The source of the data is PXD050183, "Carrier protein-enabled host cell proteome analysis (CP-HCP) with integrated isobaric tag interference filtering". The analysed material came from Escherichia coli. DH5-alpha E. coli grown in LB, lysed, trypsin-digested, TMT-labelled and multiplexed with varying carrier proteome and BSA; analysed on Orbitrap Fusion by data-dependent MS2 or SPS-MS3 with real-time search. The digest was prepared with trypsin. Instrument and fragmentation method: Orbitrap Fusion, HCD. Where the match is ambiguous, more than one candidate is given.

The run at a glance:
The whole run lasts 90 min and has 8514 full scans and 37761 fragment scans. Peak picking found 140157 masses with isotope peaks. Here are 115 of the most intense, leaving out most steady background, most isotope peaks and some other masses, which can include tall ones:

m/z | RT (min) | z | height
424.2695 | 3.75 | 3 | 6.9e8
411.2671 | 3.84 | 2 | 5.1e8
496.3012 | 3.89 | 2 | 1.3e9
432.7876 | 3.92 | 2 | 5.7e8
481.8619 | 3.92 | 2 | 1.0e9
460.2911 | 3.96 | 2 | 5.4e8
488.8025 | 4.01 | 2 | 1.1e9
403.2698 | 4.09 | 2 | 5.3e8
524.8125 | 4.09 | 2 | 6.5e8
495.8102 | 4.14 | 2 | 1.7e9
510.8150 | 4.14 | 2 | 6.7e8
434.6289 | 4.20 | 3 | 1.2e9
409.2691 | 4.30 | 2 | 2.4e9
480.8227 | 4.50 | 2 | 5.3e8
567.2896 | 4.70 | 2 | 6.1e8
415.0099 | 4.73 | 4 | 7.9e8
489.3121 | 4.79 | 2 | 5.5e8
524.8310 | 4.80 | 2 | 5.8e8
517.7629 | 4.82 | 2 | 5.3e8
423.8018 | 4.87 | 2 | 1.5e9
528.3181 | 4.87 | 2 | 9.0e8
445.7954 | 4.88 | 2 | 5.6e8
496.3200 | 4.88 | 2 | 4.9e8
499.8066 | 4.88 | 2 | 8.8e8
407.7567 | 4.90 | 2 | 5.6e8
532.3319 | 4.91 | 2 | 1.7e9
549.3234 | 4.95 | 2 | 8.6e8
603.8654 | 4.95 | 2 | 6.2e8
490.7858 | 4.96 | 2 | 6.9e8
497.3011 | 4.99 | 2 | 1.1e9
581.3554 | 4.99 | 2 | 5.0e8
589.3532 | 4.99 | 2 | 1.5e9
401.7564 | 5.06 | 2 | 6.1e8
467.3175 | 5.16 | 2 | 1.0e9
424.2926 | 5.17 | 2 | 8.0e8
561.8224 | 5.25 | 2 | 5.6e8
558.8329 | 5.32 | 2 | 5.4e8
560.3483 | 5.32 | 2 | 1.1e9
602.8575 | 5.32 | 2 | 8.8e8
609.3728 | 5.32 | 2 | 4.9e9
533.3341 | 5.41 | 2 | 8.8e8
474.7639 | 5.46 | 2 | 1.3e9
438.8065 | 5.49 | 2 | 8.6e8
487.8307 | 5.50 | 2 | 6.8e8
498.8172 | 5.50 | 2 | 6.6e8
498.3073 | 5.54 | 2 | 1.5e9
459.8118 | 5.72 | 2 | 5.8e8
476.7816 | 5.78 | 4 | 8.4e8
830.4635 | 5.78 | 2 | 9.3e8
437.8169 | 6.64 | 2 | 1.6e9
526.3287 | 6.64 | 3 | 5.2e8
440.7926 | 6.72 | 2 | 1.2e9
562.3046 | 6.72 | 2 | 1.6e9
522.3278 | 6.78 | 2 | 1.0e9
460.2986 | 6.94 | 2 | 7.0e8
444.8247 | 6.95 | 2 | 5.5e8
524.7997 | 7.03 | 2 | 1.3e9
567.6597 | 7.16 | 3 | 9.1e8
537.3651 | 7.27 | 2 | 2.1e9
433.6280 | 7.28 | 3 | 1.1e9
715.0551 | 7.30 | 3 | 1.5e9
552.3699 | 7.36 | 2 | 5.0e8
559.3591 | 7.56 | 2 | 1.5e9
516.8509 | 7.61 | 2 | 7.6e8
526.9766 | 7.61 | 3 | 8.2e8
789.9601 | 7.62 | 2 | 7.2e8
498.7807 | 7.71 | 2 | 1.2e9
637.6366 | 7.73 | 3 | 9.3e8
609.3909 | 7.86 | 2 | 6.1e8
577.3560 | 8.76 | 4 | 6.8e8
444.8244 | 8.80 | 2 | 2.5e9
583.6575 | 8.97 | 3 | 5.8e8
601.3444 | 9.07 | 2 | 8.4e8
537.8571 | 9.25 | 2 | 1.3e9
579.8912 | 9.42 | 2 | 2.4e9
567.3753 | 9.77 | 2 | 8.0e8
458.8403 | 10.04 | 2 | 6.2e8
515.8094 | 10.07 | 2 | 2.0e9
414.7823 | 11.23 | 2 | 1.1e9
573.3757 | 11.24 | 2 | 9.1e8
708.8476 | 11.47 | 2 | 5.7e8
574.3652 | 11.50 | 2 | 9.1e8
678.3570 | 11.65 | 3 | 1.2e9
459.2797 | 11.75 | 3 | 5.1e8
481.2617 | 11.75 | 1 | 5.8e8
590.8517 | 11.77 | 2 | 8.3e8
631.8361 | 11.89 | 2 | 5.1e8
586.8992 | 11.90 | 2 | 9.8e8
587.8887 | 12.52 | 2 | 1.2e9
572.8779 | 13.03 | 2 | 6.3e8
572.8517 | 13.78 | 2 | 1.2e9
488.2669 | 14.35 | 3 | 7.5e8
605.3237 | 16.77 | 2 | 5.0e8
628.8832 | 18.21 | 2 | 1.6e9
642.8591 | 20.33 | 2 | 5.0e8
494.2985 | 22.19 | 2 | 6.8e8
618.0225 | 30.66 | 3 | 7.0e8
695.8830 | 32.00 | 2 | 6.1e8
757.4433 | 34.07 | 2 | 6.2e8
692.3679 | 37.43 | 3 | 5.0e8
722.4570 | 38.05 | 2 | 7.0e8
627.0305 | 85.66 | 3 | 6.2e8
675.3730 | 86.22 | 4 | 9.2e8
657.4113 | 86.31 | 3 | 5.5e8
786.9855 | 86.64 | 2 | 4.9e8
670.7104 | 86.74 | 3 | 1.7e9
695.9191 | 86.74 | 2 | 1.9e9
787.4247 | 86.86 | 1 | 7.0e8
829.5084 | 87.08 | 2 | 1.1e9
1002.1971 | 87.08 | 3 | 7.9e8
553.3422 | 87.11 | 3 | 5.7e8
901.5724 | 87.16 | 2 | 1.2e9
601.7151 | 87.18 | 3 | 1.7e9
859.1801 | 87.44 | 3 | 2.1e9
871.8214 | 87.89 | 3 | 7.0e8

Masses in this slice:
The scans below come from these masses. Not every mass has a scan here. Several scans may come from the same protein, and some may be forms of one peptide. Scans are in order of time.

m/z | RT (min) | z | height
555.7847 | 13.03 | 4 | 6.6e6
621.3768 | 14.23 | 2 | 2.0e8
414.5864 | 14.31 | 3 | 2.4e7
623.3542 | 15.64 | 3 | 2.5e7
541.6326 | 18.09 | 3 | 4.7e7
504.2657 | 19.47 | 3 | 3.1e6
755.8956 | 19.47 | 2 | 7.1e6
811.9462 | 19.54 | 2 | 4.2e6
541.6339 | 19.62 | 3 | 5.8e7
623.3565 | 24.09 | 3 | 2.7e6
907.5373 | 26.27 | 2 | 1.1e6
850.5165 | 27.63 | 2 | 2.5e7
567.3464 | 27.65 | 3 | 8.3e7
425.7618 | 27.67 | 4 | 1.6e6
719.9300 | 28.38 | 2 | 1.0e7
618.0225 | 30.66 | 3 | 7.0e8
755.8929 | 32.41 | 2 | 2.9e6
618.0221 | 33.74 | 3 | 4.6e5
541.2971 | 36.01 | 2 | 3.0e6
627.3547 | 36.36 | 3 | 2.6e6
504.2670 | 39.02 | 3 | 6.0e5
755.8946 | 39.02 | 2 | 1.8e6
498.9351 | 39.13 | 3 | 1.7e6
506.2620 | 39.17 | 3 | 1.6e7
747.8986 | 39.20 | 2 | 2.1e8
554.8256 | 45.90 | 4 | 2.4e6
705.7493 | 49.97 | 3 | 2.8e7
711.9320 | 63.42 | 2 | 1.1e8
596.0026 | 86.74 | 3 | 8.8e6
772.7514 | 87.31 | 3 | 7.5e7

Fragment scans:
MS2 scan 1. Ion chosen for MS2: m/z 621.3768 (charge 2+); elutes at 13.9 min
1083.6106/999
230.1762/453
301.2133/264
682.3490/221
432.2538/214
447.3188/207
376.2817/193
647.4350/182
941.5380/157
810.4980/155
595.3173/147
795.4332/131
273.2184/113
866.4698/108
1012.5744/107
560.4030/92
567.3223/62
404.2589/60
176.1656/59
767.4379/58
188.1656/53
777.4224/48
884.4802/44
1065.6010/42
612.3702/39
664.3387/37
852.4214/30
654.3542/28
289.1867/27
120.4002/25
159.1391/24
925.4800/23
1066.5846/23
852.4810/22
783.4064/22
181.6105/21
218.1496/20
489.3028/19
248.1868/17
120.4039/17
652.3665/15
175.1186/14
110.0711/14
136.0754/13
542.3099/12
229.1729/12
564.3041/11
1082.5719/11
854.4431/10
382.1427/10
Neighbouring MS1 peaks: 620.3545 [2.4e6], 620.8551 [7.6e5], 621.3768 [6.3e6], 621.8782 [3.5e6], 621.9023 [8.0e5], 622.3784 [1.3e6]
Assigned peaks:
376.2817 → y1
447.3188 → y2
560.4030 → y3
647.4350 → y4
810.4980 → y5
941.5380 → y6
301.2133 → b1
432.2538 → b2
595.3173 → b3
682.3490 → b4
795.4332 → b5
866.4698 → b6
664.3387 → b4-H2O
777.4224 → b5-H2O
273.2184 → a1
404.2589 → a2
567.3223 → a3
654.3542 → a4
767.4379 → a5
612.3702 → parent-H2O(2+)
136.0754 → imm Y
Assignment: [+229.1629]-AMYSIAK[+229.1629] (prob. 99%)

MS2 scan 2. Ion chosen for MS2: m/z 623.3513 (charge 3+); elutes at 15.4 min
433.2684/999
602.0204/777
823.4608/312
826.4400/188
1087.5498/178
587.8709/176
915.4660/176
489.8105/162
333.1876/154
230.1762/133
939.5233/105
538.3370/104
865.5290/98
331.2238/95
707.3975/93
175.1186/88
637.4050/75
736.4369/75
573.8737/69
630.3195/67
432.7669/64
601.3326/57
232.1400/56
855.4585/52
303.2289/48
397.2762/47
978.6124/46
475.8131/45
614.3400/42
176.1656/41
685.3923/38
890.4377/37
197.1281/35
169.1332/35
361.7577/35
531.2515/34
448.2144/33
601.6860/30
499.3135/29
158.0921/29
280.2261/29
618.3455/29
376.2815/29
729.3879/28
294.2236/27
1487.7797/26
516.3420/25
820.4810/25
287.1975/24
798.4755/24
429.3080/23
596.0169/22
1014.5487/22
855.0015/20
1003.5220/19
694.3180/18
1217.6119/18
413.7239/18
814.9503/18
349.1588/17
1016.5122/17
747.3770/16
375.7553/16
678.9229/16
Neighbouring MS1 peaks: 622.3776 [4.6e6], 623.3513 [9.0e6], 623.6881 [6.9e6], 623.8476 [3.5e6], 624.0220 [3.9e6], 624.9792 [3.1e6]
Assigned peaks:
175.1186 → y1
333.1876 → y3
448.2144 → y4
694.3180 → y6
890.4377 → y8
1003.5220 → y9
294.2236 → b1(2+)
375.7553 → b2(2+)
865.5290 → b3
433.2684 → b3(2+)
978.6124 → b4
489.8105 → b4(2+)
538.3370 → b5(2+)
587.8709 → b6(2+)
637.4050 → b7(2+)
158.0921 → y1-NH3
602.0204 → parent-CH4SO(3+)
Assignment: [+229.1629]-K[+229.1629]YDIPVVM[+15.9949]DSAR (prob. 99%)
Probably co-isolated: [+229.1629]-TPAWLSEGR/2 at m/z 623.35, with b3 499.3135, b4 685.3923, b5 798.4755, b7 1014.5487

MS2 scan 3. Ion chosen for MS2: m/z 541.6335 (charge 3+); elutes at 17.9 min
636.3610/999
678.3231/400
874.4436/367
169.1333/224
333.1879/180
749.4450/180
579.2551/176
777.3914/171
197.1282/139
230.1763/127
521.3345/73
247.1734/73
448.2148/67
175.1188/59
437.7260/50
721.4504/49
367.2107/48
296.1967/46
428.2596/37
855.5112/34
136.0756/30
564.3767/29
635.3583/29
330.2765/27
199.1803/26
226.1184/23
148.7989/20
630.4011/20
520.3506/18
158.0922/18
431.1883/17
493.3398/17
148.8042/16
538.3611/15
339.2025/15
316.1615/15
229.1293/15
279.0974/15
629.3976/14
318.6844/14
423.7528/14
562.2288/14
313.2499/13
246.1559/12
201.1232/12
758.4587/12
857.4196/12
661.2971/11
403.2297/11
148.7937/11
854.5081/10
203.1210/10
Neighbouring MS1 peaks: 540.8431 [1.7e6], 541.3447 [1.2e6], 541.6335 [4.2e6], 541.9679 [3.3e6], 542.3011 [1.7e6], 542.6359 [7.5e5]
Relative to scan 2, this peptide measures about 245.15 Da lighter. The peaks in common include that scan's y1, y3 and y4.
Assigned peaks:
175.1188 → y1
246.1559 → y2
333.1879 → y3
448.2148 → y4
579.2551 → y5
678.3231 → y6
777.3914 → y7
874.4436 → y8
437.7260 → y8(2+)
636.3610 → b3
318.6844 → b3(2+)
749.4450 → b4
423.7528 → b5(2+)
158.0922 → y1-NH3
229.1293 → y2-NH3
316.1615 → y3-NH3
431.1883 → y4-NH3
562.2288 → y5-NH3
661.2971 → y6-NH3
857.4196 → y8-NH3
169.1333 → PV-CO internal
197.1282 → PV internal
279.0974 → YD internal
296.1967 → PVV internal
136.0756 → imm Y
Assignment: [+229.1629]-KYDIPVVMDSAR (prob. 75%); K[+229.1629]YDIPVVMDSAR (prob. 25%)

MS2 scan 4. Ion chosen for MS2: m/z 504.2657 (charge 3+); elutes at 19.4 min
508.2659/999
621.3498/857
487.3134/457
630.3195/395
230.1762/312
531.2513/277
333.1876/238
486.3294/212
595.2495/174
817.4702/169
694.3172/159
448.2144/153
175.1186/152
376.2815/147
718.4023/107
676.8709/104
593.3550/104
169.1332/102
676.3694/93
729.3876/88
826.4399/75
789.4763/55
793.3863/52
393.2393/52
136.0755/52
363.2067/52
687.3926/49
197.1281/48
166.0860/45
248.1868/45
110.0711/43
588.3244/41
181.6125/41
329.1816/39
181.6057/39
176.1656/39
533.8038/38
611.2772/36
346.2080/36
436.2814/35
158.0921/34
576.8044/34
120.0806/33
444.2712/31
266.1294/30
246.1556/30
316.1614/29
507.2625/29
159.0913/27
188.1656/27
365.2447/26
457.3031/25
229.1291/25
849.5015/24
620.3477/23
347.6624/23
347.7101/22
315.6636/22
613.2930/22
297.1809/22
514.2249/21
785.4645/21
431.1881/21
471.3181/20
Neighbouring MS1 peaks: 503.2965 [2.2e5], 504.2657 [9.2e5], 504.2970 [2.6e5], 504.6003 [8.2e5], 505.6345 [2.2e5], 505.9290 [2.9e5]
Relative to scan 2, the neutral mass is about 357.26 Da lighter. The peaks in common include that scan's y1, y3, y4 and y6. Shifted by that mass: that scan's b4 to 621.3498 (b3 here).
Assigned peaks:
175.1186 → y1
246.1556 → y2
333.1876 → y3
448.2144 → y4
595.2495 → y5
694.3172 → y6
347.6624 → y6(2+)
793.3863 → y7
621.3498 → b3
718.4023 → b4
817.4702 → b5
158.0921 → y1-NH3
229.1291 → y2-NH3
316.1614 → y3-NH3
431.1881 → y4-NH3
531.2513 → y5-CH4SO
630.3195 → y6-CH4SO
315.6636 → y6-CH4SO(2+)
729.3876 → y7-CH4SO
826.4399 → y8-CH4SO
593.3550 → a3
169.1332 → PV-CO internal
197.1281 → PV internal
136.0755 → imm Y
Assignment: [+229.1629]-YDIPVVM[+15.9949]DSAR (prob. 99%)

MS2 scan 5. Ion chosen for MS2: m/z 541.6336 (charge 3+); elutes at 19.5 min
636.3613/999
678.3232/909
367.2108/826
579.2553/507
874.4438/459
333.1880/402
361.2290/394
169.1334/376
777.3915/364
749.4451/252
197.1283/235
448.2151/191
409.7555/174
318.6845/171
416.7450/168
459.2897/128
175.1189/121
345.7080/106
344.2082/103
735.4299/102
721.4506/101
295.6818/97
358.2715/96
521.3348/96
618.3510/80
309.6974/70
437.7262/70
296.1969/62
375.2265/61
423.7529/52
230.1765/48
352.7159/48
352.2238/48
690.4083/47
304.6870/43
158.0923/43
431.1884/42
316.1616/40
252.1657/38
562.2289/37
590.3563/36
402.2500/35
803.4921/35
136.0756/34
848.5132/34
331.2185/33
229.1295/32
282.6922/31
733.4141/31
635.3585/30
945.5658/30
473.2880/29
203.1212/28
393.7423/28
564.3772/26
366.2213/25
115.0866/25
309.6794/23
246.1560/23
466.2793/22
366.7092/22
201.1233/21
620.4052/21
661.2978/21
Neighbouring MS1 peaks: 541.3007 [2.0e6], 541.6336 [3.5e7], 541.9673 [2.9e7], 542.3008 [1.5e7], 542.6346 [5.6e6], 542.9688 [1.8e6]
Against scan 2, this peptide measures about 245.15 Da lighter. Shared peaks include scan 2's y1, y3 and y4.
Assigned peaks:
175.1189 → y1
246.1560 → y2
333.1880 → y3
448.2151 → y4
579.2553 → y5
678.3232 → y6
777.3915 → y7
874.4438 → y8
437.7262 → y8(2+)
358.2715 → b1
521.3348 → b2
636.3613 → b3
318.6845 → b3(2+)
749.4451 → b4
375.2265 → b4(2+)
423.7529 → b5(2+)
945.5658 → b6
473.2880 → b6(2+)
158.0923 → y1-NH3
229.1295 → y2-NH3
316.1616 → y3-NH3
431.1884 → y4-NH3
562.2289 → y5-NH3
661.2978 → y6-NH3
252.1657 → b2-H2O(2+)
618.3510 → b3-H2O
309.6794 → b3-H2O(2+)
366.2213 → b4-H2O(2+)
366.7092 → b4-NH3(2+)
721.4506 → a4
169.1334 → PV-CO internal
197.1283 → PV internal
296.1969 → PVV internal
136.0756 → imm Y
Assignment: [+229.1629]-KYDIPVVMDSAR (prob. 90%); K[+229.1629]YDIPVVMDSAR (prob. 10%)

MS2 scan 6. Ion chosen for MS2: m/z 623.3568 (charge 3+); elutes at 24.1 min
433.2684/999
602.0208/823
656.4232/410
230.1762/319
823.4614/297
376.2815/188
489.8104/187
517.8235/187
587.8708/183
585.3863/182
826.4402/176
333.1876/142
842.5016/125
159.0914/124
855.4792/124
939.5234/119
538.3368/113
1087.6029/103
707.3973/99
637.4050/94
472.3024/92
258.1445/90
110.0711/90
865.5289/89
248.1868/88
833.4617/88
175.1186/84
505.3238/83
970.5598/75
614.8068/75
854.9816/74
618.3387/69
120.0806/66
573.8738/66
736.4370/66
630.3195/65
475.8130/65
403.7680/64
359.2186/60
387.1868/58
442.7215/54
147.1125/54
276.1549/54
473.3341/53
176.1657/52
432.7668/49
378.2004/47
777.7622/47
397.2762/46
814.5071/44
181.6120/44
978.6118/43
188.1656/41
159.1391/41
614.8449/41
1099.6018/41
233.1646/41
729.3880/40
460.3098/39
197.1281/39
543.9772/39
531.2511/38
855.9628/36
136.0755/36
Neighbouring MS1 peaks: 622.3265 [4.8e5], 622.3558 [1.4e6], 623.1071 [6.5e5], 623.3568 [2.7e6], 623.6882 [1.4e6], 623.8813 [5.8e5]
Same precursor as scan 2, but 9 min later. Recurring here: that scan's b3(2+), b4, b4(2+), b5(2+), b6(2+), b7(2+), y1 and y3.
Assigned peaks:
175.1186 → y1
333.1876 → y3
865.5289 → b3
433.2684 → b3(2+)
978.6118 → b4
489.8104 → b4(2+)
538.3368 → b5(2+)
587.8708 → b6(2+)
637.4050 → b7(2+)
602.0208 → parent-CH4SO(3+)
136.0755 → imm Y
Assignment: [+229.1629]-K[+229.1629]YDIPVVM[+15.9949]DSAR (prob. 99%)

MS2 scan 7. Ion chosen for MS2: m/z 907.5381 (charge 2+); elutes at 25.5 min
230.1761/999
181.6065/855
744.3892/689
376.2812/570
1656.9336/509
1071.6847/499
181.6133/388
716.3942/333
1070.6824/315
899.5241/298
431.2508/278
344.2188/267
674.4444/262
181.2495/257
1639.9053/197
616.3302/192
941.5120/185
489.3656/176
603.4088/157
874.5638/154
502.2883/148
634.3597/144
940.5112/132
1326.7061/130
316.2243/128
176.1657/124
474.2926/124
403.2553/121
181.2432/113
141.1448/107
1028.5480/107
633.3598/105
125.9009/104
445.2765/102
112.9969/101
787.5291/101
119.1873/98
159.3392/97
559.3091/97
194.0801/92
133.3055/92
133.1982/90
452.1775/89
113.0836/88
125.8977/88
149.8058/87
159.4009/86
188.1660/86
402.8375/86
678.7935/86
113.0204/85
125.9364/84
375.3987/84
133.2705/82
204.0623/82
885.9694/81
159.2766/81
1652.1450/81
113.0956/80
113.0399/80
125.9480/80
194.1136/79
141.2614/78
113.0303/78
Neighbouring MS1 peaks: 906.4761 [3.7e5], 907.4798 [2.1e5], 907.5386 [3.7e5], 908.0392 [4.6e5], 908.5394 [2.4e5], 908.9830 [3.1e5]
Assigned peaks:
376.2812 → y1
489.3656 → y2
603.4088 → y3
674.4444 → y4
787.5291 → y5
874.5638 → y6
1070.6824 → y8
344.2188 → b1
431.2508 → b2
502.2883 → b3
559.3091 → b4
616.3302 → b5
744.3892 → b6
940.5112 → b8
316.2243 → a1
403.2553 → a2
474.2926 → a3
716.3942 → a6
Assignment: [+229.1629]-NSAGGQPVSLANLK[+229.1629] (prob. 99%)

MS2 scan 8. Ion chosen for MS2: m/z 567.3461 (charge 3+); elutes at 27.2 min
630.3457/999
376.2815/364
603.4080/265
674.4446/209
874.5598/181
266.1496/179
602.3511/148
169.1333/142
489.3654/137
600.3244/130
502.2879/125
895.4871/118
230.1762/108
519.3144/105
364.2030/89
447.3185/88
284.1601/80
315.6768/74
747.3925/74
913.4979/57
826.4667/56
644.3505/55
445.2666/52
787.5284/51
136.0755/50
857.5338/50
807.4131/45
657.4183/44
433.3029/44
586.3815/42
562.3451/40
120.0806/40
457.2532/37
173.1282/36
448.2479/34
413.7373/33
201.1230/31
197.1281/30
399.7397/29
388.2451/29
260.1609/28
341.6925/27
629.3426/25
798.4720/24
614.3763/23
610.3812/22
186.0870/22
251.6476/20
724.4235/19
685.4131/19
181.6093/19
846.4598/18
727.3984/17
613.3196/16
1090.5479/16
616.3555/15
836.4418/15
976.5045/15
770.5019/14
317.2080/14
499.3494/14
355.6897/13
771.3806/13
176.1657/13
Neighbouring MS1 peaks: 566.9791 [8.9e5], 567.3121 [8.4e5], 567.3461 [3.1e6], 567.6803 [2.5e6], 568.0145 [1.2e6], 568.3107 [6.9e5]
Compared with scan 7, the neutral mass is about 114.05 Da lighter. Recurring here: scan 7's y1, y2, y3, y4, y5 and y6. Shifted by that mass: scan 7's b2 to 317.2080 (b1 here), b3 to 388.2451 (b2 here), b4 to 445.2666 (b3 here), b5 to 502.2879 (b4 here), b6 to 630.3457 (b5 here).
Assigned peaks:
376.2815 → y1
489.3654 → y2
603.4080 → y3
674.4446 → y4
787.5284 → y5
874.5598 → y6
317.2080 → b1
388.2451 → b2
445.2666 → b3
502.2879 → b4
630.3457 → b5
727.3984 → b6
826.4667 → b7
913.4979 → b8
586.3815 → y3-NH3
657.4183 → y4-NH3
770.5019 → y5-NH3
857.5338 → y6-NH3
613.3196 → b5-NH3
895.4871 → b8-H2O
602.3511 → a5
798.4720 → a7
169.1333 → PV-CO internal
173.1282 → SL-CO internal
186.0870 → GQ internal
197.1281 → PV internal
201.1230 → SL internal
Assignment: [+229.1629]-SAGGQPVSLANLK[+229.1629] (prob. 99%)

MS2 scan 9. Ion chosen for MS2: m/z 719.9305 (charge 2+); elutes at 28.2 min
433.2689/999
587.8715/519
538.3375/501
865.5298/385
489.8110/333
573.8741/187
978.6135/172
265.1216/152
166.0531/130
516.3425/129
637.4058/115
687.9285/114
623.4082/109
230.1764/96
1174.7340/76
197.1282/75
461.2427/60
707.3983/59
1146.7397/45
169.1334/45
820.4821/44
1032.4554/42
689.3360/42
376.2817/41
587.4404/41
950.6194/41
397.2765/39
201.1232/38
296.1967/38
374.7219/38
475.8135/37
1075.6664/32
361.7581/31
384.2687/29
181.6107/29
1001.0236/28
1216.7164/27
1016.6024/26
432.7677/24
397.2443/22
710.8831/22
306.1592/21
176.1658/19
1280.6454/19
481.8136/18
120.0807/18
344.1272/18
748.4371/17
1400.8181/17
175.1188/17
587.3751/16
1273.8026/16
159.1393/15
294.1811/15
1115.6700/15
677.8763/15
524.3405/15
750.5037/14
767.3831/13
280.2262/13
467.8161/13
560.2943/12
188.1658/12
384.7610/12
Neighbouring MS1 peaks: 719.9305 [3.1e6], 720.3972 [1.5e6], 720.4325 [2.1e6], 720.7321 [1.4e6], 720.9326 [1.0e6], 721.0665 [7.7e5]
Compared with scan 2, this peptide measures about 429.19 Da lighter. The peaks in common include that scan's b3, b4, b4(2+), b5(2+), b6(2+) and b7(2+). Moved by the same mass: that scan's y8 to 461.2427 (y4 here).
Assigned peaks:
166.0531 → y1
265.1216 → y2
461.2427 → y4
587.4404 → b1
750.5037 → b2
865.5298 → b3
978.6135 → b4
489.8110 → b4(2+)
1075.6664 → b5
538.3375 → b5(2+)
1174.7340 → b6
587.8715 → b6(2+)
1273.8026 → b7
637.4058 → b7(2+)
950.6194 → a4
1146.7397 → a6
687.9285 → parent-CH4SO(2+)
Assignment: [+229.1629]-K[+229.1629]YDIPVVM[+15.9949] (prob. 99%)

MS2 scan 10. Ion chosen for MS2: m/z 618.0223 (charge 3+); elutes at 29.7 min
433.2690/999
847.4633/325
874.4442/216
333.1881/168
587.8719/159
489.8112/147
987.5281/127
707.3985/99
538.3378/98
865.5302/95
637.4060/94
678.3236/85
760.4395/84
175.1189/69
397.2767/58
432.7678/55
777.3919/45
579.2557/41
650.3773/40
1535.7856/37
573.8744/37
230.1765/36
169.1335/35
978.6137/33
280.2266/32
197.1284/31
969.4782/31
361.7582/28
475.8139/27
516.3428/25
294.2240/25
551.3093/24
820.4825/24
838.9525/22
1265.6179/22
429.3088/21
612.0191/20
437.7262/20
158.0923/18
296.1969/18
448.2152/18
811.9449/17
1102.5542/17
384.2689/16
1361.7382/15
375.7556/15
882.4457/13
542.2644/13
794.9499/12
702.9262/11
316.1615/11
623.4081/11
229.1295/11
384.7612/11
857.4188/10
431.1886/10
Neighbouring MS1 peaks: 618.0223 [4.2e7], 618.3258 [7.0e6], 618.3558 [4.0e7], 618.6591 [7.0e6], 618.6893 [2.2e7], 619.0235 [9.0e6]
Relative to scan 5, the neutral mass is about 229.17 Da heavier. Recurring here: that scan's y1, y3, y4, y5, y6, y7, y8 and y8(2+). Moved by the same mass, divided by the ion's charge: that scan's b3 to 865.5302, b3(2+) to 433.2690, b4 to 978.6137, b4(2+) to 489.8112, b5(2+) to 538.3378.
Assigned peaks:
175.1189 → y1
333.1881 → y3
448.2152 → y4
579.2557 → y5
678.3236 → y6
777.3919 → y7
874.4442 → y8
437.7262 → y8(2+)
987.5281 → y9
1102.5542 → y10
1265.6179 → y11
375.7556 → b2(2+)
865.5302 → b3
433.2690 → b3(2+)
978.6137 → b4
489.8112 → b4(2+)
538.3378 → b5(2+)
587.8719 → b6(2+)
637.4060 → b7(2+)
702.9262 → b8(2+)
760.4395 → b9(2+)
158.0923 → y1-NH3
229.1295 → y2-NH3
316.1615 → y3-NH3
431.1886 → y4-NH3
857.4188 → y8-NH3
794.9499 → b10-H2O(2+)
612.0191 → parent-H2O(3+)
169.1335 → PV-CO internal
197.1284 → PV internal
296.1969 → PVV internal
542.2644 → PVVMD internal
Assignment: [+229.1629]-K[+229.1629]YDIPVVMDSAR (prob. 99%)

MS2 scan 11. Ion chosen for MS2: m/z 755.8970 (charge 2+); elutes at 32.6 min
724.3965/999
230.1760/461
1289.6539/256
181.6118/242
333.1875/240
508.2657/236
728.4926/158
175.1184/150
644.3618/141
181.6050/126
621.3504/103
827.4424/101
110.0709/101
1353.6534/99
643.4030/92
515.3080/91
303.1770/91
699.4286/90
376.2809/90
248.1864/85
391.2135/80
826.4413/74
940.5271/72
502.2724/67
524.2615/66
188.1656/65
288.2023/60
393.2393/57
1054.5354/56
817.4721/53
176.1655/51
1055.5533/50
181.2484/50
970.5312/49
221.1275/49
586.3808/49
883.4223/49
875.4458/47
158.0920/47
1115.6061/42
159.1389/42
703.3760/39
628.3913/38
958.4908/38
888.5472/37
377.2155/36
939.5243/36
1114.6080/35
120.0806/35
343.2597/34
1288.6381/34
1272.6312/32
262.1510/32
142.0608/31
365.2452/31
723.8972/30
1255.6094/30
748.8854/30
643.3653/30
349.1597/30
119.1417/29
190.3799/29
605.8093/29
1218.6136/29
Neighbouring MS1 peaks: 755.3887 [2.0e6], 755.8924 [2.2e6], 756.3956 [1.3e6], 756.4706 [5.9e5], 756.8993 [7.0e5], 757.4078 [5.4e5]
The same neutral mass as scan 4, at another charge, but 13 min later. The peaks in common include scan 4's b3, b5, y1 and y3.
Assigned peaks:
175.1184 → y1
333.1875 → y3
502.2724 → y9(2+)
393.2393 → b1
508.2657 → b2
621.3504 → b3
817.4721 → b5
158.0920 → y1-NH3
1114.6080 → b8-CH4SO
365.2452 → a1
723.8972 → parent-CH4SO(2+)
1115.6061 → b8-CH4SO+i
Assignment: [+229.1629]-YDIPVVM[+15.9949]DSAR (prob. 99%)

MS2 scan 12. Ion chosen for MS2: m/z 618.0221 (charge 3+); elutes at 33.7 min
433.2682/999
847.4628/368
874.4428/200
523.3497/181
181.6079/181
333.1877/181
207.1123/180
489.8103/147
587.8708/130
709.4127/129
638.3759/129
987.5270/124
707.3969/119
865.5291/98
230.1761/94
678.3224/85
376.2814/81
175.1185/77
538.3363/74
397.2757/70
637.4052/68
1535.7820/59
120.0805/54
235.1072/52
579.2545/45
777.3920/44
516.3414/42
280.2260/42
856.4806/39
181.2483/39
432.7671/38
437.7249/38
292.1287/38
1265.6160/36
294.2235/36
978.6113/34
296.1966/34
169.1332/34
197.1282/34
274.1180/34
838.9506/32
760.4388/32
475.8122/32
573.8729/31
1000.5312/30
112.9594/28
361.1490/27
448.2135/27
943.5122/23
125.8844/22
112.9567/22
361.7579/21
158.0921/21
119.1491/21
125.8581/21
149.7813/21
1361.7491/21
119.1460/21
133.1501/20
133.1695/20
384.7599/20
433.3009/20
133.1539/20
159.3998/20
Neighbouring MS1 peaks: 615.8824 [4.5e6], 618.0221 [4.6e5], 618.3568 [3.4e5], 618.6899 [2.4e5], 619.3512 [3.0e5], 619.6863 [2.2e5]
The same precursor as scan 10, but 4 min later. Recurring here: that scan's y4, y5, y6, y7, y8, y8(2+), y9 and y11.
Assigned peaks:
175.1185 → y1
333.1877 → y3
448.2135 → y4
579.2545 → y5
678.3224 → y6
777.3920 → y7
874.4428 → y8
437.7249 → y8(2+)
987.5270 → y9
1265.6160 → y11
294.2235 → b1(2+)
865.5291 → b3
433.2682 → b3(2+)
978.6113 → b4
489.8103 → b4(2+)
538.3363 → b5(2+)
587.8708 → b6(2+)
637.4052 → b7(2+)
760.4388 → b9(2+)
158.0921 → y1-NH3
169.1332 → PV-CO internal
197.1282 → PV internal
296.1966 → PVV internal
Assignment: [+229.1629]-K[+229.1629]YDIPVVMDSAR (prob. 99%)

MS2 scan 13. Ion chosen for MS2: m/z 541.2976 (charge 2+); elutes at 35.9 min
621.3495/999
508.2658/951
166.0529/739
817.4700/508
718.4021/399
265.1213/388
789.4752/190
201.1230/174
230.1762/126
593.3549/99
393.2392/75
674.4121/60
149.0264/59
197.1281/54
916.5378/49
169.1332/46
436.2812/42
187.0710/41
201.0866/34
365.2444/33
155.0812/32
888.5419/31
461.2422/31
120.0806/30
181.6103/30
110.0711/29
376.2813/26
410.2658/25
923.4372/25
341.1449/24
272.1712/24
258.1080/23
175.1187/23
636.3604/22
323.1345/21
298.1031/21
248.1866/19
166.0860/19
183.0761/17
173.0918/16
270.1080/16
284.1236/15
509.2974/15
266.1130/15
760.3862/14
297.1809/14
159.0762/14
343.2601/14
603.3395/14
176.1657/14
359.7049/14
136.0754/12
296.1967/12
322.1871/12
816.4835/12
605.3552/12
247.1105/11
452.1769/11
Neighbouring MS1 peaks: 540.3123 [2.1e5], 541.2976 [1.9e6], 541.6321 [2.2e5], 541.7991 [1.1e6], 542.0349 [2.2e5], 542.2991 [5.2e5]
Against scan 9, this peptide measures about 357.27 Da lighter. Shared peaks include that scan's y1, y2 and y4. Shifted by that mass: scan 9's b2 to 393.2392 (b1 here), b3 to 508.2658 (b2 here), b4 to 621.3495 (b3 here), b5 to 718.4021 (b4 here), b6 to 817.4700 (b5 here).
Assigned peaks:
166.0529 → y1
265.1213 → y2
461.2422 → y4
393.2392 → b1
508.2658 → b2
621.3495 → b3
718.4021 → b4
817.4700 → b5
916.5378 → b6
201.1230 → y2-CH4SO
247.1105 → y2-H2O
603.3395 → b3-H2O
365.2444 → a1
593.3549 → a3
789.4752 → a5
888.5419 → a6
509.2974 → parent-CH4SO(2+)
169.1332 → PV-CO internal
197.1281 → PV internal
296.1967 → PVV internal
136.0754 → imm Y
Assignment: [+229.1629]-YDIPVVM[+15.9949] (prob. 99%)

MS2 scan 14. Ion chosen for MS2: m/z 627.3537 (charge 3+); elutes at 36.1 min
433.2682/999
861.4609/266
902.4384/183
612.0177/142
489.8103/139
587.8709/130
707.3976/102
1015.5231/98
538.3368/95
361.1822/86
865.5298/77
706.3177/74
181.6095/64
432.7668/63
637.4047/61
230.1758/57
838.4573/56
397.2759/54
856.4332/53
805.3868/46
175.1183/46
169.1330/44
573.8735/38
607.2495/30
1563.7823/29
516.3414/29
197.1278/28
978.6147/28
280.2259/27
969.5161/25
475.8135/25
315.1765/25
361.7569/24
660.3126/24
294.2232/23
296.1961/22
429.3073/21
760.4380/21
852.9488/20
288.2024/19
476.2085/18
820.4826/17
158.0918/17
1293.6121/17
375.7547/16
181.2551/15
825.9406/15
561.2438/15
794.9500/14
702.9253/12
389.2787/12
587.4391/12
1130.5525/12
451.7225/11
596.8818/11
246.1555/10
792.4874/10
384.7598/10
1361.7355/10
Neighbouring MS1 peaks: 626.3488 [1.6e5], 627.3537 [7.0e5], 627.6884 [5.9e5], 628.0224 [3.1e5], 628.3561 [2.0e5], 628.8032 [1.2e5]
Compared with scan 10, the neutral mass is about 27.99 Da heavier. The peaks in common include that scan's b4, b4(2+), b5(2+), b6(2+), b7(2+), b8(2+), b9(2+) and y1. Moved by the same mass: scan 10's y3 to 361.1822, y4 to 476.2085, y5 to 607.2495, y6 to 706.3177, y7 to 805.3868.
Assigned peaks:
175.1183 → y1
246.1555 → y2
361.1822 → y3
476.2085 → y4
607.2495 → y5
706.3177 → y6
805.3868 → y7
902.4384 → y8
451.7225 → y8(2+)
1015.5231 → y9
1130.5525 → y10
1293.6121 → y11
587.4391 → b1
294.2232 → b1(2+)
375.7547 → b2(2+)
865.5298 → b3
433.2682 → b3(2+)
978.6147 → b4
489.8103 → b4(2+)
538.3368 → b5(2+)
587.8709 → b6(2+)
637.4047 → b7(2+)
702.9253 → b8(2+)
760.4380 → b9(2+)
158.0918 → y1-NH3
169.1330 → PV-CO internal
197.1278 → PV internal
296.1961 → PVV internal
Assignment: [+229.1629]-K[+229.1629]YDIPVVMDS[+27.9949]AR (prob. 90%)

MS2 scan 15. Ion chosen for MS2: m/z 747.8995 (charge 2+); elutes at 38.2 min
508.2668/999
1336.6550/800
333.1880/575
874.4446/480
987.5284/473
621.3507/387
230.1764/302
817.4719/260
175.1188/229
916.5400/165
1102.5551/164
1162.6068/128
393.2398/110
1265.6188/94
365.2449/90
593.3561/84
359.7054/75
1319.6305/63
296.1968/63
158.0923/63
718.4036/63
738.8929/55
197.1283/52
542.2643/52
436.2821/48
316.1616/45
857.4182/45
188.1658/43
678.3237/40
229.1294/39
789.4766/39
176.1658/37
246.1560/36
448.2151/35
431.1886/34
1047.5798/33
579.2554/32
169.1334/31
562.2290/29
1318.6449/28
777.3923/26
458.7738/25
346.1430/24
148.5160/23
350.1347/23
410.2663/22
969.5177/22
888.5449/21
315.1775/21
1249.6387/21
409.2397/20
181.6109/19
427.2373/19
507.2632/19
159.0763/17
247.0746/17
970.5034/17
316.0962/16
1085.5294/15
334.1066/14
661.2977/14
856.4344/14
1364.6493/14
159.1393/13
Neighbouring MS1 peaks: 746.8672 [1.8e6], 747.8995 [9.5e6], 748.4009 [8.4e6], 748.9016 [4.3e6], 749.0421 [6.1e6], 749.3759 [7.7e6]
Compared with scan 4, this peptide measures about 15.99 Da lighter. The peaks in common include that scan's b3, b4, b5, y1, y2, y3 and y4. Shifted by that mass: that scan's y5 to 579.2554, y6 to 678.3237, y7 to 777.3923.
Assigned peaks:
175.1188 → y1
246.1560 → y2
333.1880 → y3
448.2151 → y4
579.2554 → y5
678.3237 → y6
777.3923 → y7
874.4446 → y8
987.5284 → y9
1102.5551 → y10
621.3507 → b3
718.4036 → b4
817.4719 → b5
916.5400 → b6
1047.5798 → b7
1162.6068 → b8
1249.6387 → b9
158.0923 → y1-NH3
229.1294 → y2-NH3
315.1775 → y3-H2O
316.1616 → y3-NH3
431.1886 → y4-NH3
562.2290 → y5-NH3
661.2977 → y6-NH3
856.4344 → y8-H2O
857.4182 → y8-NH3
969.5177 → y9-H2O
970.5034 → y9-NH3
1085.5294 → y10-NH3
789.4766 → a5
888.5449 → a6
738.8929 → parent-H2O(2+)
159.0763 → SA internal
169.1334 → PV-CO internal
197.1283 → PV internal
247.0746 → MD internal
296.1968 → PVV internal
316.0962 → MDS-H2O internal
334.1066 → MDS internal
346.1430 → VMD internal
427.2373 → PVVM internal
542.2643 → PVVMD internal
Assignment: [+229.1629]-YDIPVVMDSAR (prob. 99%)

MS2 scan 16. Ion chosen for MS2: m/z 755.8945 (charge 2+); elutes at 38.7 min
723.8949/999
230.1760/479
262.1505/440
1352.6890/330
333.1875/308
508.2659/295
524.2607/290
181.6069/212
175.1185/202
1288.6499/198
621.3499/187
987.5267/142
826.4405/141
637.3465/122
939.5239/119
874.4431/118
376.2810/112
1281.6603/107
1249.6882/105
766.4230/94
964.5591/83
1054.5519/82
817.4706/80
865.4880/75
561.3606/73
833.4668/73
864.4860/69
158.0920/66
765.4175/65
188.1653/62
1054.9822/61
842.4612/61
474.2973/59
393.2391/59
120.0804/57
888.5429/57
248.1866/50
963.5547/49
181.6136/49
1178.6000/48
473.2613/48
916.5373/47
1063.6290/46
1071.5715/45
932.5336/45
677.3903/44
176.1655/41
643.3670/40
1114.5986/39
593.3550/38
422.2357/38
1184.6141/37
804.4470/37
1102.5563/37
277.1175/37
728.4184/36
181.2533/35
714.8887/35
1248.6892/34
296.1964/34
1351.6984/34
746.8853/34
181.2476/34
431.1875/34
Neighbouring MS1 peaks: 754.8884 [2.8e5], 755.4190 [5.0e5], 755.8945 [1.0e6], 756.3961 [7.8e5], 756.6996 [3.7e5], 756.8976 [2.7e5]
The same neutral mass as scan 4, at another charge, but 19 min later. The peaks in common include that scan's b3, b5, y1 and y3.
Assigned peaks:
175.1185 → y1
333.1875 → y3
393.2391 → b1
508.2659 → b2
621.3499 → b3
817.4706 → b5
916.5373 → b6
1178.6000 → b8
158.0920 → y1-NH3
431.1875 → y4-NH3
826.4405 → y8-CH4SO
939.5239 → y9-CH4SO
1054.5519 → y10-CH4SO
1114.5986 → b8-CH4SO
593.3550 → a3
888.5429 → a6
723.8949 → parent-CH4SO(2+)
746.8853 → parent-H2O(2+)
Assignment: [+229.1629]-YDIPVVM[+15.9949]DSAR (prob. 99%)

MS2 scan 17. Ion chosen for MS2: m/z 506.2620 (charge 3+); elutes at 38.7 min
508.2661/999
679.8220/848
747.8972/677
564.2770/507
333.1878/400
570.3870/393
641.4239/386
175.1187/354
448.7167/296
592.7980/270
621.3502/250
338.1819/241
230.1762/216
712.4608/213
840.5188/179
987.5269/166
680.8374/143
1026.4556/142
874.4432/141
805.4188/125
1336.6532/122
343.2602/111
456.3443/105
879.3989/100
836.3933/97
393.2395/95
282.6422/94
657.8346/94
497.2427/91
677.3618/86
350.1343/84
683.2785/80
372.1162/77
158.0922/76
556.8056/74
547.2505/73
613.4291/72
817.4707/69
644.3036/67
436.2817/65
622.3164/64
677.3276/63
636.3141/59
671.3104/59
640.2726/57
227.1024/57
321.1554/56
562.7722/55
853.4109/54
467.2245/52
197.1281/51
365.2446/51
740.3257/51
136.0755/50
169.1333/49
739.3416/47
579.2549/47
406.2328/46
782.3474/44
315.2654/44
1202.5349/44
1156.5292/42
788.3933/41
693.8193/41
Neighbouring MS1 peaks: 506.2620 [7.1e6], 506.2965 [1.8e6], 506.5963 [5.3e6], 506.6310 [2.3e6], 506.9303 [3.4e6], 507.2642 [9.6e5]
Compared with scan 15, this peptide measures about 21.98 Da heavier. Shared peaks include scan 15's b3, b5, y1 and y3.
Assigned peaks:
175.1187 → y1
333.1878 → y3
448.7167 → y8(2+)
562.7722 → y10(2+)
393.2395 → b1
508.2661 → b2
621.3502 → b3
817.4707 → b5
158.0922 → y1-NH3
683.2785 → y6-NH3
782.3474 → y7-NH3
879.3989 → y8-NH3
365.2446 → a1
136.0755 → imm Y
Assignment: [+229.1629]-YDIPVVMDSAR + a sodium ion in place of a proton (+21.982 Da) (site open) (prob. 90%)

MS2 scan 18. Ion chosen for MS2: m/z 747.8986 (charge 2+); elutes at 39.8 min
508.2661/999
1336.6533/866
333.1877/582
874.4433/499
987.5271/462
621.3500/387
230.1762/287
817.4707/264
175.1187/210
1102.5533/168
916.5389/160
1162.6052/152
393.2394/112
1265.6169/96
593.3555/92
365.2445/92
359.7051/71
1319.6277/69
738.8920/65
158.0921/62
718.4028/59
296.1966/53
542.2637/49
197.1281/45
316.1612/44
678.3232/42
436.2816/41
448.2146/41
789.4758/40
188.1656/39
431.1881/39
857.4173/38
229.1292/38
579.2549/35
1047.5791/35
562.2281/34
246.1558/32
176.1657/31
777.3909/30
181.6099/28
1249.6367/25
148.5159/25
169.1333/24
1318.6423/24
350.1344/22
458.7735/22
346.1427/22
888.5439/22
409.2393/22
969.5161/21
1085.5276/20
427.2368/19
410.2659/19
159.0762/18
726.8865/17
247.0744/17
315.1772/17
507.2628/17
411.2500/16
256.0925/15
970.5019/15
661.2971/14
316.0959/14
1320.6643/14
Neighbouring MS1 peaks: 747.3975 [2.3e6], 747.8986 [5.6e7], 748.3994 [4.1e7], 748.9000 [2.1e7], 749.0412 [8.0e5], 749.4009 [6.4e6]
Same precursor as scan 15, but 2 min later. The peaks in common include that scan's y3, y4, y5, y6, y7, y8, y9 and y10.
Assigned peaks:
175.1187 → y1
246.1558 → y2
333.1877 → y3
448.2146 → y4
579.2549 → y5
678.3232 → y6
777.3909 → y7
874.4433 → y8
987.5271 → y9
1102.5533 → y10
393.2394 → b1
508.2661 → b2
621.3500 → b3
718.4028 → b4
817.4707 → b5
916.5389 → b6
1047.5791 → b7
1162.6052 → b8
1249.6367 → b9
1320.6643 → b10
158.0921 → y1-NH3
229.1292 → y2-NH3
315.1772 → y3-H2O
316.1612 → y3-NH3
431.1881 → y4-NH3
562.2281 → y5-NH3
661.2971 → y6-NH3
857.4173 → y8-NH3
969.5161 → y9-H2O
970.5019 → y9-NH3
1085.5276 → y10-NH3
365.2445 → a1
593.3555 → a3
789.4758 → a5
888.5439 → a6
738.8920 → parent-H2O(2+)
159.0762 → SA internal
169.1333 → PV-CO internal
197.1281 → PV internal
247.0744 → MD internal
296.1966 → PVV internal
346.1427 → VMD internal
427.2368 → PVVM internal
542.2637 → PVVMD internal
Assignment: [+229.1629]-YDIPVVMDSAR (prob. 99%)

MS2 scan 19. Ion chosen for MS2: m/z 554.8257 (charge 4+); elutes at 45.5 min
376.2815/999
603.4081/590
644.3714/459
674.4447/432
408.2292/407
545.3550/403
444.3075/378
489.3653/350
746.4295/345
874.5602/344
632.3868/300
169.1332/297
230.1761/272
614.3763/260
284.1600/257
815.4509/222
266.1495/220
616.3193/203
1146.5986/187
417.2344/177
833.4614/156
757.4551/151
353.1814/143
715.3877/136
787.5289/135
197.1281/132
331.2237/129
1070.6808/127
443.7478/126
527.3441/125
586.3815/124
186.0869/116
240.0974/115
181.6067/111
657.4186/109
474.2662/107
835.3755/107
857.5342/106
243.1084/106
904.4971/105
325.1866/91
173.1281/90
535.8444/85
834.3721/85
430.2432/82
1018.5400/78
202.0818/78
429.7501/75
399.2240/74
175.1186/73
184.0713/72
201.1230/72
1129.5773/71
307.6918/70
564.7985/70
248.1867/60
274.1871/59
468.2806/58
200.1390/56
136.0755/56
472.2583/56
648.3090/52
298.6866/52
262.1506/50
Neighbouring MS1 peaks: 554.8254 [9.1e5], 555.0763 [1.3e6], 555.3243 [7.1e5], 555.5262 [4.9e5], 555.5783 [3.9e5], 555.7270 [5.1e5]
Against scan 7, this peptide measures about 402.21 Da heavier. Shared peaks include that scan's y1, y2, y3, y4, y5, y6 and y8. Moved by the same mass: scan 7's b1 to 746.4295 (b5 here), b2 to 833.4614 (b6 here), b3 to 904.4971 (b7 here), b5 to 1018.5400 (b9 here), b6 to 1146.5986 (b10 here).
Assigned peaks:
376.2815 → y1
489.3653 → y2
603.4081 → y3
674.4447 → y4
787.5289 → y5
874.5602 → y6
1070.6808 → y8
535.8444 → y8(2+)
331.2237 → b1
444.3075 → b2
545.3550 → b3
632.3868 → b4
746.4295 → b5
833.4614 → b6
904.4971 → b7
1018.5400 → b9
1146.5986 → b10
586.3815 → y3-NH3
657.4186 → y4-NH3
857.5342 → y6-NH3
527.3441 → b3-H2O
614.3763 → b4-H2O
815.4509 → b6-H2O
1129.5773 → b10-NH3
169.1332 → PV-CO internal
173.1281 → SL-CO internal
184.0713 → SN-H2O internal
186.0869 → GQ internal
197.1281 → PV internal
201.1230 → SL internal
202.0818 → SN internal
243.1084 → GGQ internal
266.1495 → PVS-H2O internal
284.1600 → PVS internal
325.1866 → QPV internal
Assignment: [+229.1629]-TITSNSAGGQPVSLANLK[+229.1629] (prob. 99%)

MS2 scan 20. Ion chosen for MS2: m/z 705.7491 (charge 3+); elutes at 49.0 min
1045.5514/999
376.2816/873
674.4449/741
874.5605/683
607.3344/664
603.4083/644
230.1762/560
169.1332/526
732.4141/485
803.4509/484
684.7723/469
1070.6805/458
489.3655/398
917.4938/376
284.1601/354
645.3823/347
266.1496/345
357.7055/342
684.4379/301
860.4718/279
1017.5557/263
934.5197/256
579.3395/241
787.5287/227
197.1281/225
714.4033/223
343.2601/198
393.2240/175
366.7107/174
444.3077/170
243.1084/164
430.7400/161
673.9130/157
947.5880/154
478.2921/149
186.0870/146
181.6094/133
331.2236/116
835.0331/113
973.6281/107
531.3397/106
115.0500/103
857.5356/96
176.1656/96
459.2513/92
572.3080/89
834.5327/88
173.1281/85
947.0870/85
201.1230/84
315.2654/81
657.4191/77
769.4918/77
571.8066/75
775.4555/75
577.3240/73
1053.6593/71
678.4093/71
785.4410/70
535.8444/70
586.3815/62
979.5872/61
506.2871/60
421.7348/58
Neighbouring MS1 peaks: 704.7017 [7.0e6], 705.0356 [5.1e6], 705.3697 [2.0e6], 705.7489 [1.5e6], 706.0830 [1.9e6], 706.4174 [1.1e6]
Against scan 19, the neutral mass is about 101.05 Da lighter. The peaks in common include scan 19's y1, y2, y3, y4, y5, y6, y8 and y8(2+). Moved by the same mass: that scan's b2 to 343.2601 (b1 here), b3 to 444.3077 (b2 here), b4 to 531.3397 (b3 here), b5 to 645.3823 (b4 here), b6 to 732.4141 (b5 here).
Assigned peaks:
376.2816 → y1
489.3655 → y2
603.4083 → y3
674.4449 → y4
787.5287 → y5
874.5605 → y6
973.6281 → y7
1070.6805 → y8
535.8444 → y8(2+)
343.2601 → b1
444.3077 → b2
531.3397 → b3
645.3823 → b4
732.4141 → b5
803.4509 → b6
860.4718 → b7
917.4938 → b8
1045.5514 → b9
586.3815 → y3-NH3
657.4191 → y4-NH3
857.5356 → y6-NH3
1053.6593 → y8-NH3
714.4033 → b5-H2O
785.4410 → b6-H2O
315.2654 → a1
775.4555 → a6
1017.5557 → a9
115.0500 → GG internal
169.1332 → PV-CO internal
173.1281 → SL-CO internal
186.0870 → GQ internal
197.1281 → PV internal
201.1230 → SL internal
243.1084 → GGQ internal
266.1496 → PVS-H2O internal
284.1601 → PVS internal
Assignment: [+229.1629]-ITSNSAGGQPVSLANLK[+229.1629] (prob. 99%)

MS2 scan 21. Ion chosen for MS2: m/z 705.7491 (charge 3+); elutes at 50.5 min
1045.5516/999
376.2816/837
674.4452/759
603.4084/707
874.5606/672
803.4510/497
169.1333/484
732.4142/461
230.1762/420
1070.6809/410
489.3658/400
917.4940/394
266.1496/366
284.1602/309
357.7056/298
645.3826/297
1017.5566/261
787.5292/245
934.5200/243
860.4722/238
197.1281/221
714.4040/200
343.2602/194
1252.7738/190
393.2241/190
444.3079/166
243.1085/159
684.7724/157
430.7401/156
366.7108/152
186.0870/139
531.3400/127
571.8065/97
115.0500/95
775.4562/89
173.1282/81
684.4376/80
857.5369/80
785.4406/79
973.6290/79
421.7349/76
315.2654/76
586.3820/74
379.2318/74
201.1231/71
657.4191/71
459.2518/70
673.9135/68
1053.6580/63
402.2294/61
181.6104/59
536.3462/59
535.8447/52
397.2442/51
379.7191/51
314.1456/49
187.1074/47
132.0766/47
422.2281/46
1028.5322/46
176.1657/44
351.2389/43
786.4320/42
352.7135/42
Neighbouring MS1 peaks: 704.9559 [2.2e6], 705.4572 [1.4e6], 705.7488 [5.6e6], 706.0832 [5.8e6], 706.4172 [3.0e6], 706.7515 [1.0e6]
The same precursor as scan 20, but 2 min later. The peaks in common include scan 20's y2, y3, y4, y5, y6, y7, y8 and y8(2+).
Assigned peaks:
376.2816 → y1
489.3658 → y2
603.4084 → y3
674.4452 → y4
787.5292 → y5
874.5606 → y6
973.6290 → y7
1070.6809 → y8
535.8447 → y8(2+)
343.2602 → b1
444.3079 → b2
531.3400 → b3
645.3826 → b4
732.4142 → b5
803.4510 → b6
860.4722 → b7
917.4940 → b8
1045.5516 → b9
586.3820 → y3-NH3
657.4191 → y4-NH3
857.5369 → y6-NH3
1053.6580 → y8-NH3
714.4040 → b5-H2O
785.4406 → b6-H2O
786.4320 → b6-NH3
1028.5322 → b9-NH3
315.2654 → a1
775.4562 → a6
1017.5566 → a9
115.0500 → GG internal
169.1333 → PV-CO internal
173.1282 → SL-CO internal
186.0870 → GQ internal
187.1074 → VS internal
197.1281 → PV internal
201.1231 → SL internal
243.1085 → GGQ internal
266.1496 → PVS-H2O internal
284.1602 → PVS internal
314.1456 → AGGQ internal
397.2442 → PVSL internal
536.3462 → y8(2+)+i
Assignment: [+229.1629]-ITSNSAGGQPVSLANLK[+229.1629] (prob. 99%)

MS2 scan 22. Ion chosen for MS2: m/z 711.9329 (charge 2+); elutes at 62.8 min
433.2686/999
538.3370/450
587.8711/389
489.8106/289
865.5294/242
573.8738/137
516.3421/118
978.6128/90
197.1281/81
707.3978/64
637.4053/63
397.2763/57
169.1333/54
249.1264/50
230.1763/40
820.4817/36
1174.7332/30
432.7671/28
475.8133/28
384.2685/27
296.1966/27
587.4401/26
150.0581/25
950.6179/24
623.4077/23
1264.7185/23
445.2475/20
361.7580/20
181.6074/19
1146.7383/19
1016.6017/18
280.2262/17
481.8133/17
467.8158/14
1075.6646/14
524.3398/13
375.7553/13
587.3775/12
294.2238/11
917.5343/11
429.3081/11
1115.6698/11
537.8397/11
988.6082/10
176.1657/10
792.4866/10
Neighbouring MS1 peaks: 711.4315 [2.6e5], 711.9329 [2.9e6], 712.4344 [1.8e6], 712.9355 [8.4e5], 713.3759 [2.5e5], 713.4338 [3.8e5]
Against scan 9, this peptide measures about 16.00 Da lighter. Recurring here: scan 9's b3, b4, b4(2+), b5, b5(2+), b6, b6(2+) and b7(2+). Moved by the same mass: that scan's y1 to 150.0581, y2 to 249.1264, y4 to 445.2475.
Assigned peaks:
150.0581 → y1
249.1264 → y2
445.2475 → y4
587.4401 → b1
865.5294 → b3
978.6128 → b4
489.8106 → b4(2+)
1075.6646 → b5
538.3370 → b5(2+)
1174.7332 → b6
587.8711 → b6(2+)
637.4053 → b7(2+)
950.6179 → a4
1146.7383 → a6
169.1333 → PV-CO internal
197.1281 → PV internal
Assignment: [+229.1629]-K[+229.1629]YDIPVVM (prob. 98%)

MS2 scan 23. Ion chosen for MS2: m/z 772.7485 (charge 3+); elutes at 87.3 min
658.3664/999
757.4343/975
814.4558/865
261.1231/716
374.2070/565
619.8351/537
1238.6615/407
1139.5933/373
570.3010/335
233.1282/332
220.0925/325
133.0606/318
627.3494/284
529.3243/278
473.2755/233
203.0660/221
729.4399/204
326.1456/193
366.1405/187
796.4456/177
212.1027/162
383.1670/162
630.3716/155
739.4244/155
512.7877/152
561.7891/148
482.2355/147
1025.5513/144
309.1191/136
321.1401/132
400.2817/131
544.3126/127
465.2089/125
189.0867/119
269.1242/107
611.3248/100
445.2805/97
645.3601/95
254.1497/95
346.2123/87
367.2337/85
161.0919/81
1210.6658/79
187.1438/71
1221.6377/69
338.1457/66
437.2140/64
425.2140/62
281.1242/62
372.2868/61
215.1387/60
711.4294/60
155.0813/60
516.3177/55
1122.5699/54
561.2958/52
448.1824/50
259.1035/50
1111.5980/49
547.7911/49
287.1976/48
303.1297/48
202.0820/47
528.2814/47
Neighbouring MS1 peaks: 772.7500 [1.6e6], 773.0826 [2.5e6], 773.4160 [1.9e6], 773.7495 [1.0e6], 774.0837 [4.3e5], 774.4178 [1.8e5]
Assigned peaks:
133.0606 → y1
220.0925 → y2
321.1401 → y3
400.2817 → b2
529.3243 → b3
658.3664 → b4
757.4343 → b5
814.4558 → b6
1025.5513 → b8
1139.5933 → b9
1238.6615 → b10
202.0820 → y2-H2O
203.0660 → y2-NH3
303.1297 → y3-H2O
739.4244 → b5-H2O
796.4456 → b6-H2O
1122.5699 → b9-NH3
1221.6377 → b10-NH3
372.2868 → a2
630.3716 → a4
729.4399 → a5
1111.5980 → a9
1210.6658 → a10
155.0813 → GP internal
161.0919 → TS-CO internal
187.1438 → TI-CO internal
189.0867 → TS internal
212.1027 → PN internal
215.1387 → TI internal
233.1282 → PY-CO internal
254.1497 → VGP internal
261.1231 → PY internal
269.1242 → GPN internal
326.1456 → PNN internal
374.2070 → PYI internal
383.1670 → GPNN internal
425.2140 → PNNV internal
473.2755 → VPYI internal
544.3126 → PYIVA internal
645.3601 → PYIVAT internal
Assignment: [+229.1629]-GIEEVGPNNVPYIVATITSN (prob. 99%)

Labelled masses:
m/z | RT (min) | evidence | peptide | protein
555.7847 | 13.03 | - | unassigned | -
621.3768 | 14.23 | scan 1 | [+229.1629]-AMYSIAK[+229.1629] | tnaA
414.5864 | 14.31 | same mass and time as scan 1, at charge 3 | [+229.1629]-AMYSIAK[+229.1629] | tnaA
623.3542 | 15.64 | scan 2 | [+229.1629]-K[+229.1629]YDIPVVM[+15.9949]DSAR | tnaA
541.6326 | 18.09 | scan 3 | [+229.1629]-KYDIPVVMDSAR (site uncertain) | tnaA
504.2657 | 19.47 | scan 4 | [+229.1629]-YDIPVVM[+15.9949]DSAR | tnaA
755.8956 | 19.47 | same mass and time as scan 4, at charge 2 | [+229.1629]-YDIPVVM[+15.9949]DSAR | tnaA
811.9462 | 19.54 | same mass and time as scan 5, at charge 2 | [+229.1629]-KYDIPVVMDSAR (site uncertain) | tnaA
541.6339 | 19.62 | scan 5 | [+229.1629]-KYDIPVVMDSAR (site uncertain) | tnaA
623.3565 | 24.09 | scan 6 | [+229.1629]-K[+229.1629]YDIPVVM[+15.9949]DSAR | tnaA
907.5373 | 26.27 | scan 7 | [+229.1629]-NSAGGQPVSLANLK[+229.1629] | tnaA
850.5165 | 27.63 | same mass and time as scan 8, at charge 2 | [+229.1629]-SAGGQPVSLANLK[+229.1629] | tnaA
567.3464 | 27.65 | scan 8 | [+229.1629]-SAGGQPVSLANLK[+229.1629] | tnaA
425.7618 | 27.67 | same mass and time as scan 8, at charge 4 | [+229.1629]-SAGGQPVSLANLK[+229.1629] | tnaA
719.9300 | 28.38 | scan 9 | [+229.1629]-K[+229.1629]YDIPVVM[+15.9949] | tnaA
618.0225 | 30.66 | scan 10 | [+229.1629]-K[+229.1629]YDIPVVMDSAR | tnaA
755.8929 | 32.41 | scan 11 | [+229.1629]-YDIPVVM[+15.9949]DSAR | tnaA
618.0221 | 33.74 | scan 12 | [+229.1629]-K[+229.1629]YDIPVVMDSAR | tnaA
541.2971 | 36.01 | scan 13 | [+229.1629]-YDIPVVM[+15.9949] | tnaA
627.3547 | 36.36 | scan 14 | [+229.1629]-K[+229.1629]YDIPVVMDS[+27.9949]AR | tnaA
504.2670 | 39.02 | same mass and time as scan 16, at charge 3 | [+229.1629]-YDIPVVM[+15.9949]DSAR | tnaA
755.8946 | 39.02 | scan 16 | [+229.1629]-YDIPVVM[+15.9949]DSAR | tnaA
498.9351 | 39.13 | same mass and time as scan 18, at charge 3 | [+229.1629]-YDIPVVMDSAR | tnaA
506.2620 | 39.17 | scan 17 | [+229.1629]-YDIPVVMDSAR with a sodium ion in place of a proton (+21.982 Da); the site is not settled | tnaA
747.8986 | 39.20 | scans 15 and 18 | [+229.1629]-YDIPVVMDSAR | tnaA
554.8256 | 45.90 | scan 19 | [+229.1629]-TITSNSAGGQPVSLANLK[+229.1629] | tnaA
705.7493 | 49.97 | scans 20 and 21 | [+229.1629]-ITSNSAGGQPVSLANLK[+229.1629] | tnaA
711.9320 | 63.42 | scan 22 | [+229.1629]-K[+229.1629]YDIPVVM | tnaA
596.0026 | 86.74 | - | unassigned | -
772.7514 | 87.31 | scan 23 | [+229.1629]-GIEEVGPNNVPYIVATITSN | tnaA

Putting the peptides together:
- Scans 1, 2, 3, 4, 5, 6, 7, 8, 9, 10, 11, 12, 13, 14, 15, 16, 17, 18, 19, 20, 21, 22 and 23: 10 peptides of Tryptophanase (tnaA, P0A853). These scans cover residues 179-230 of its 471 residues.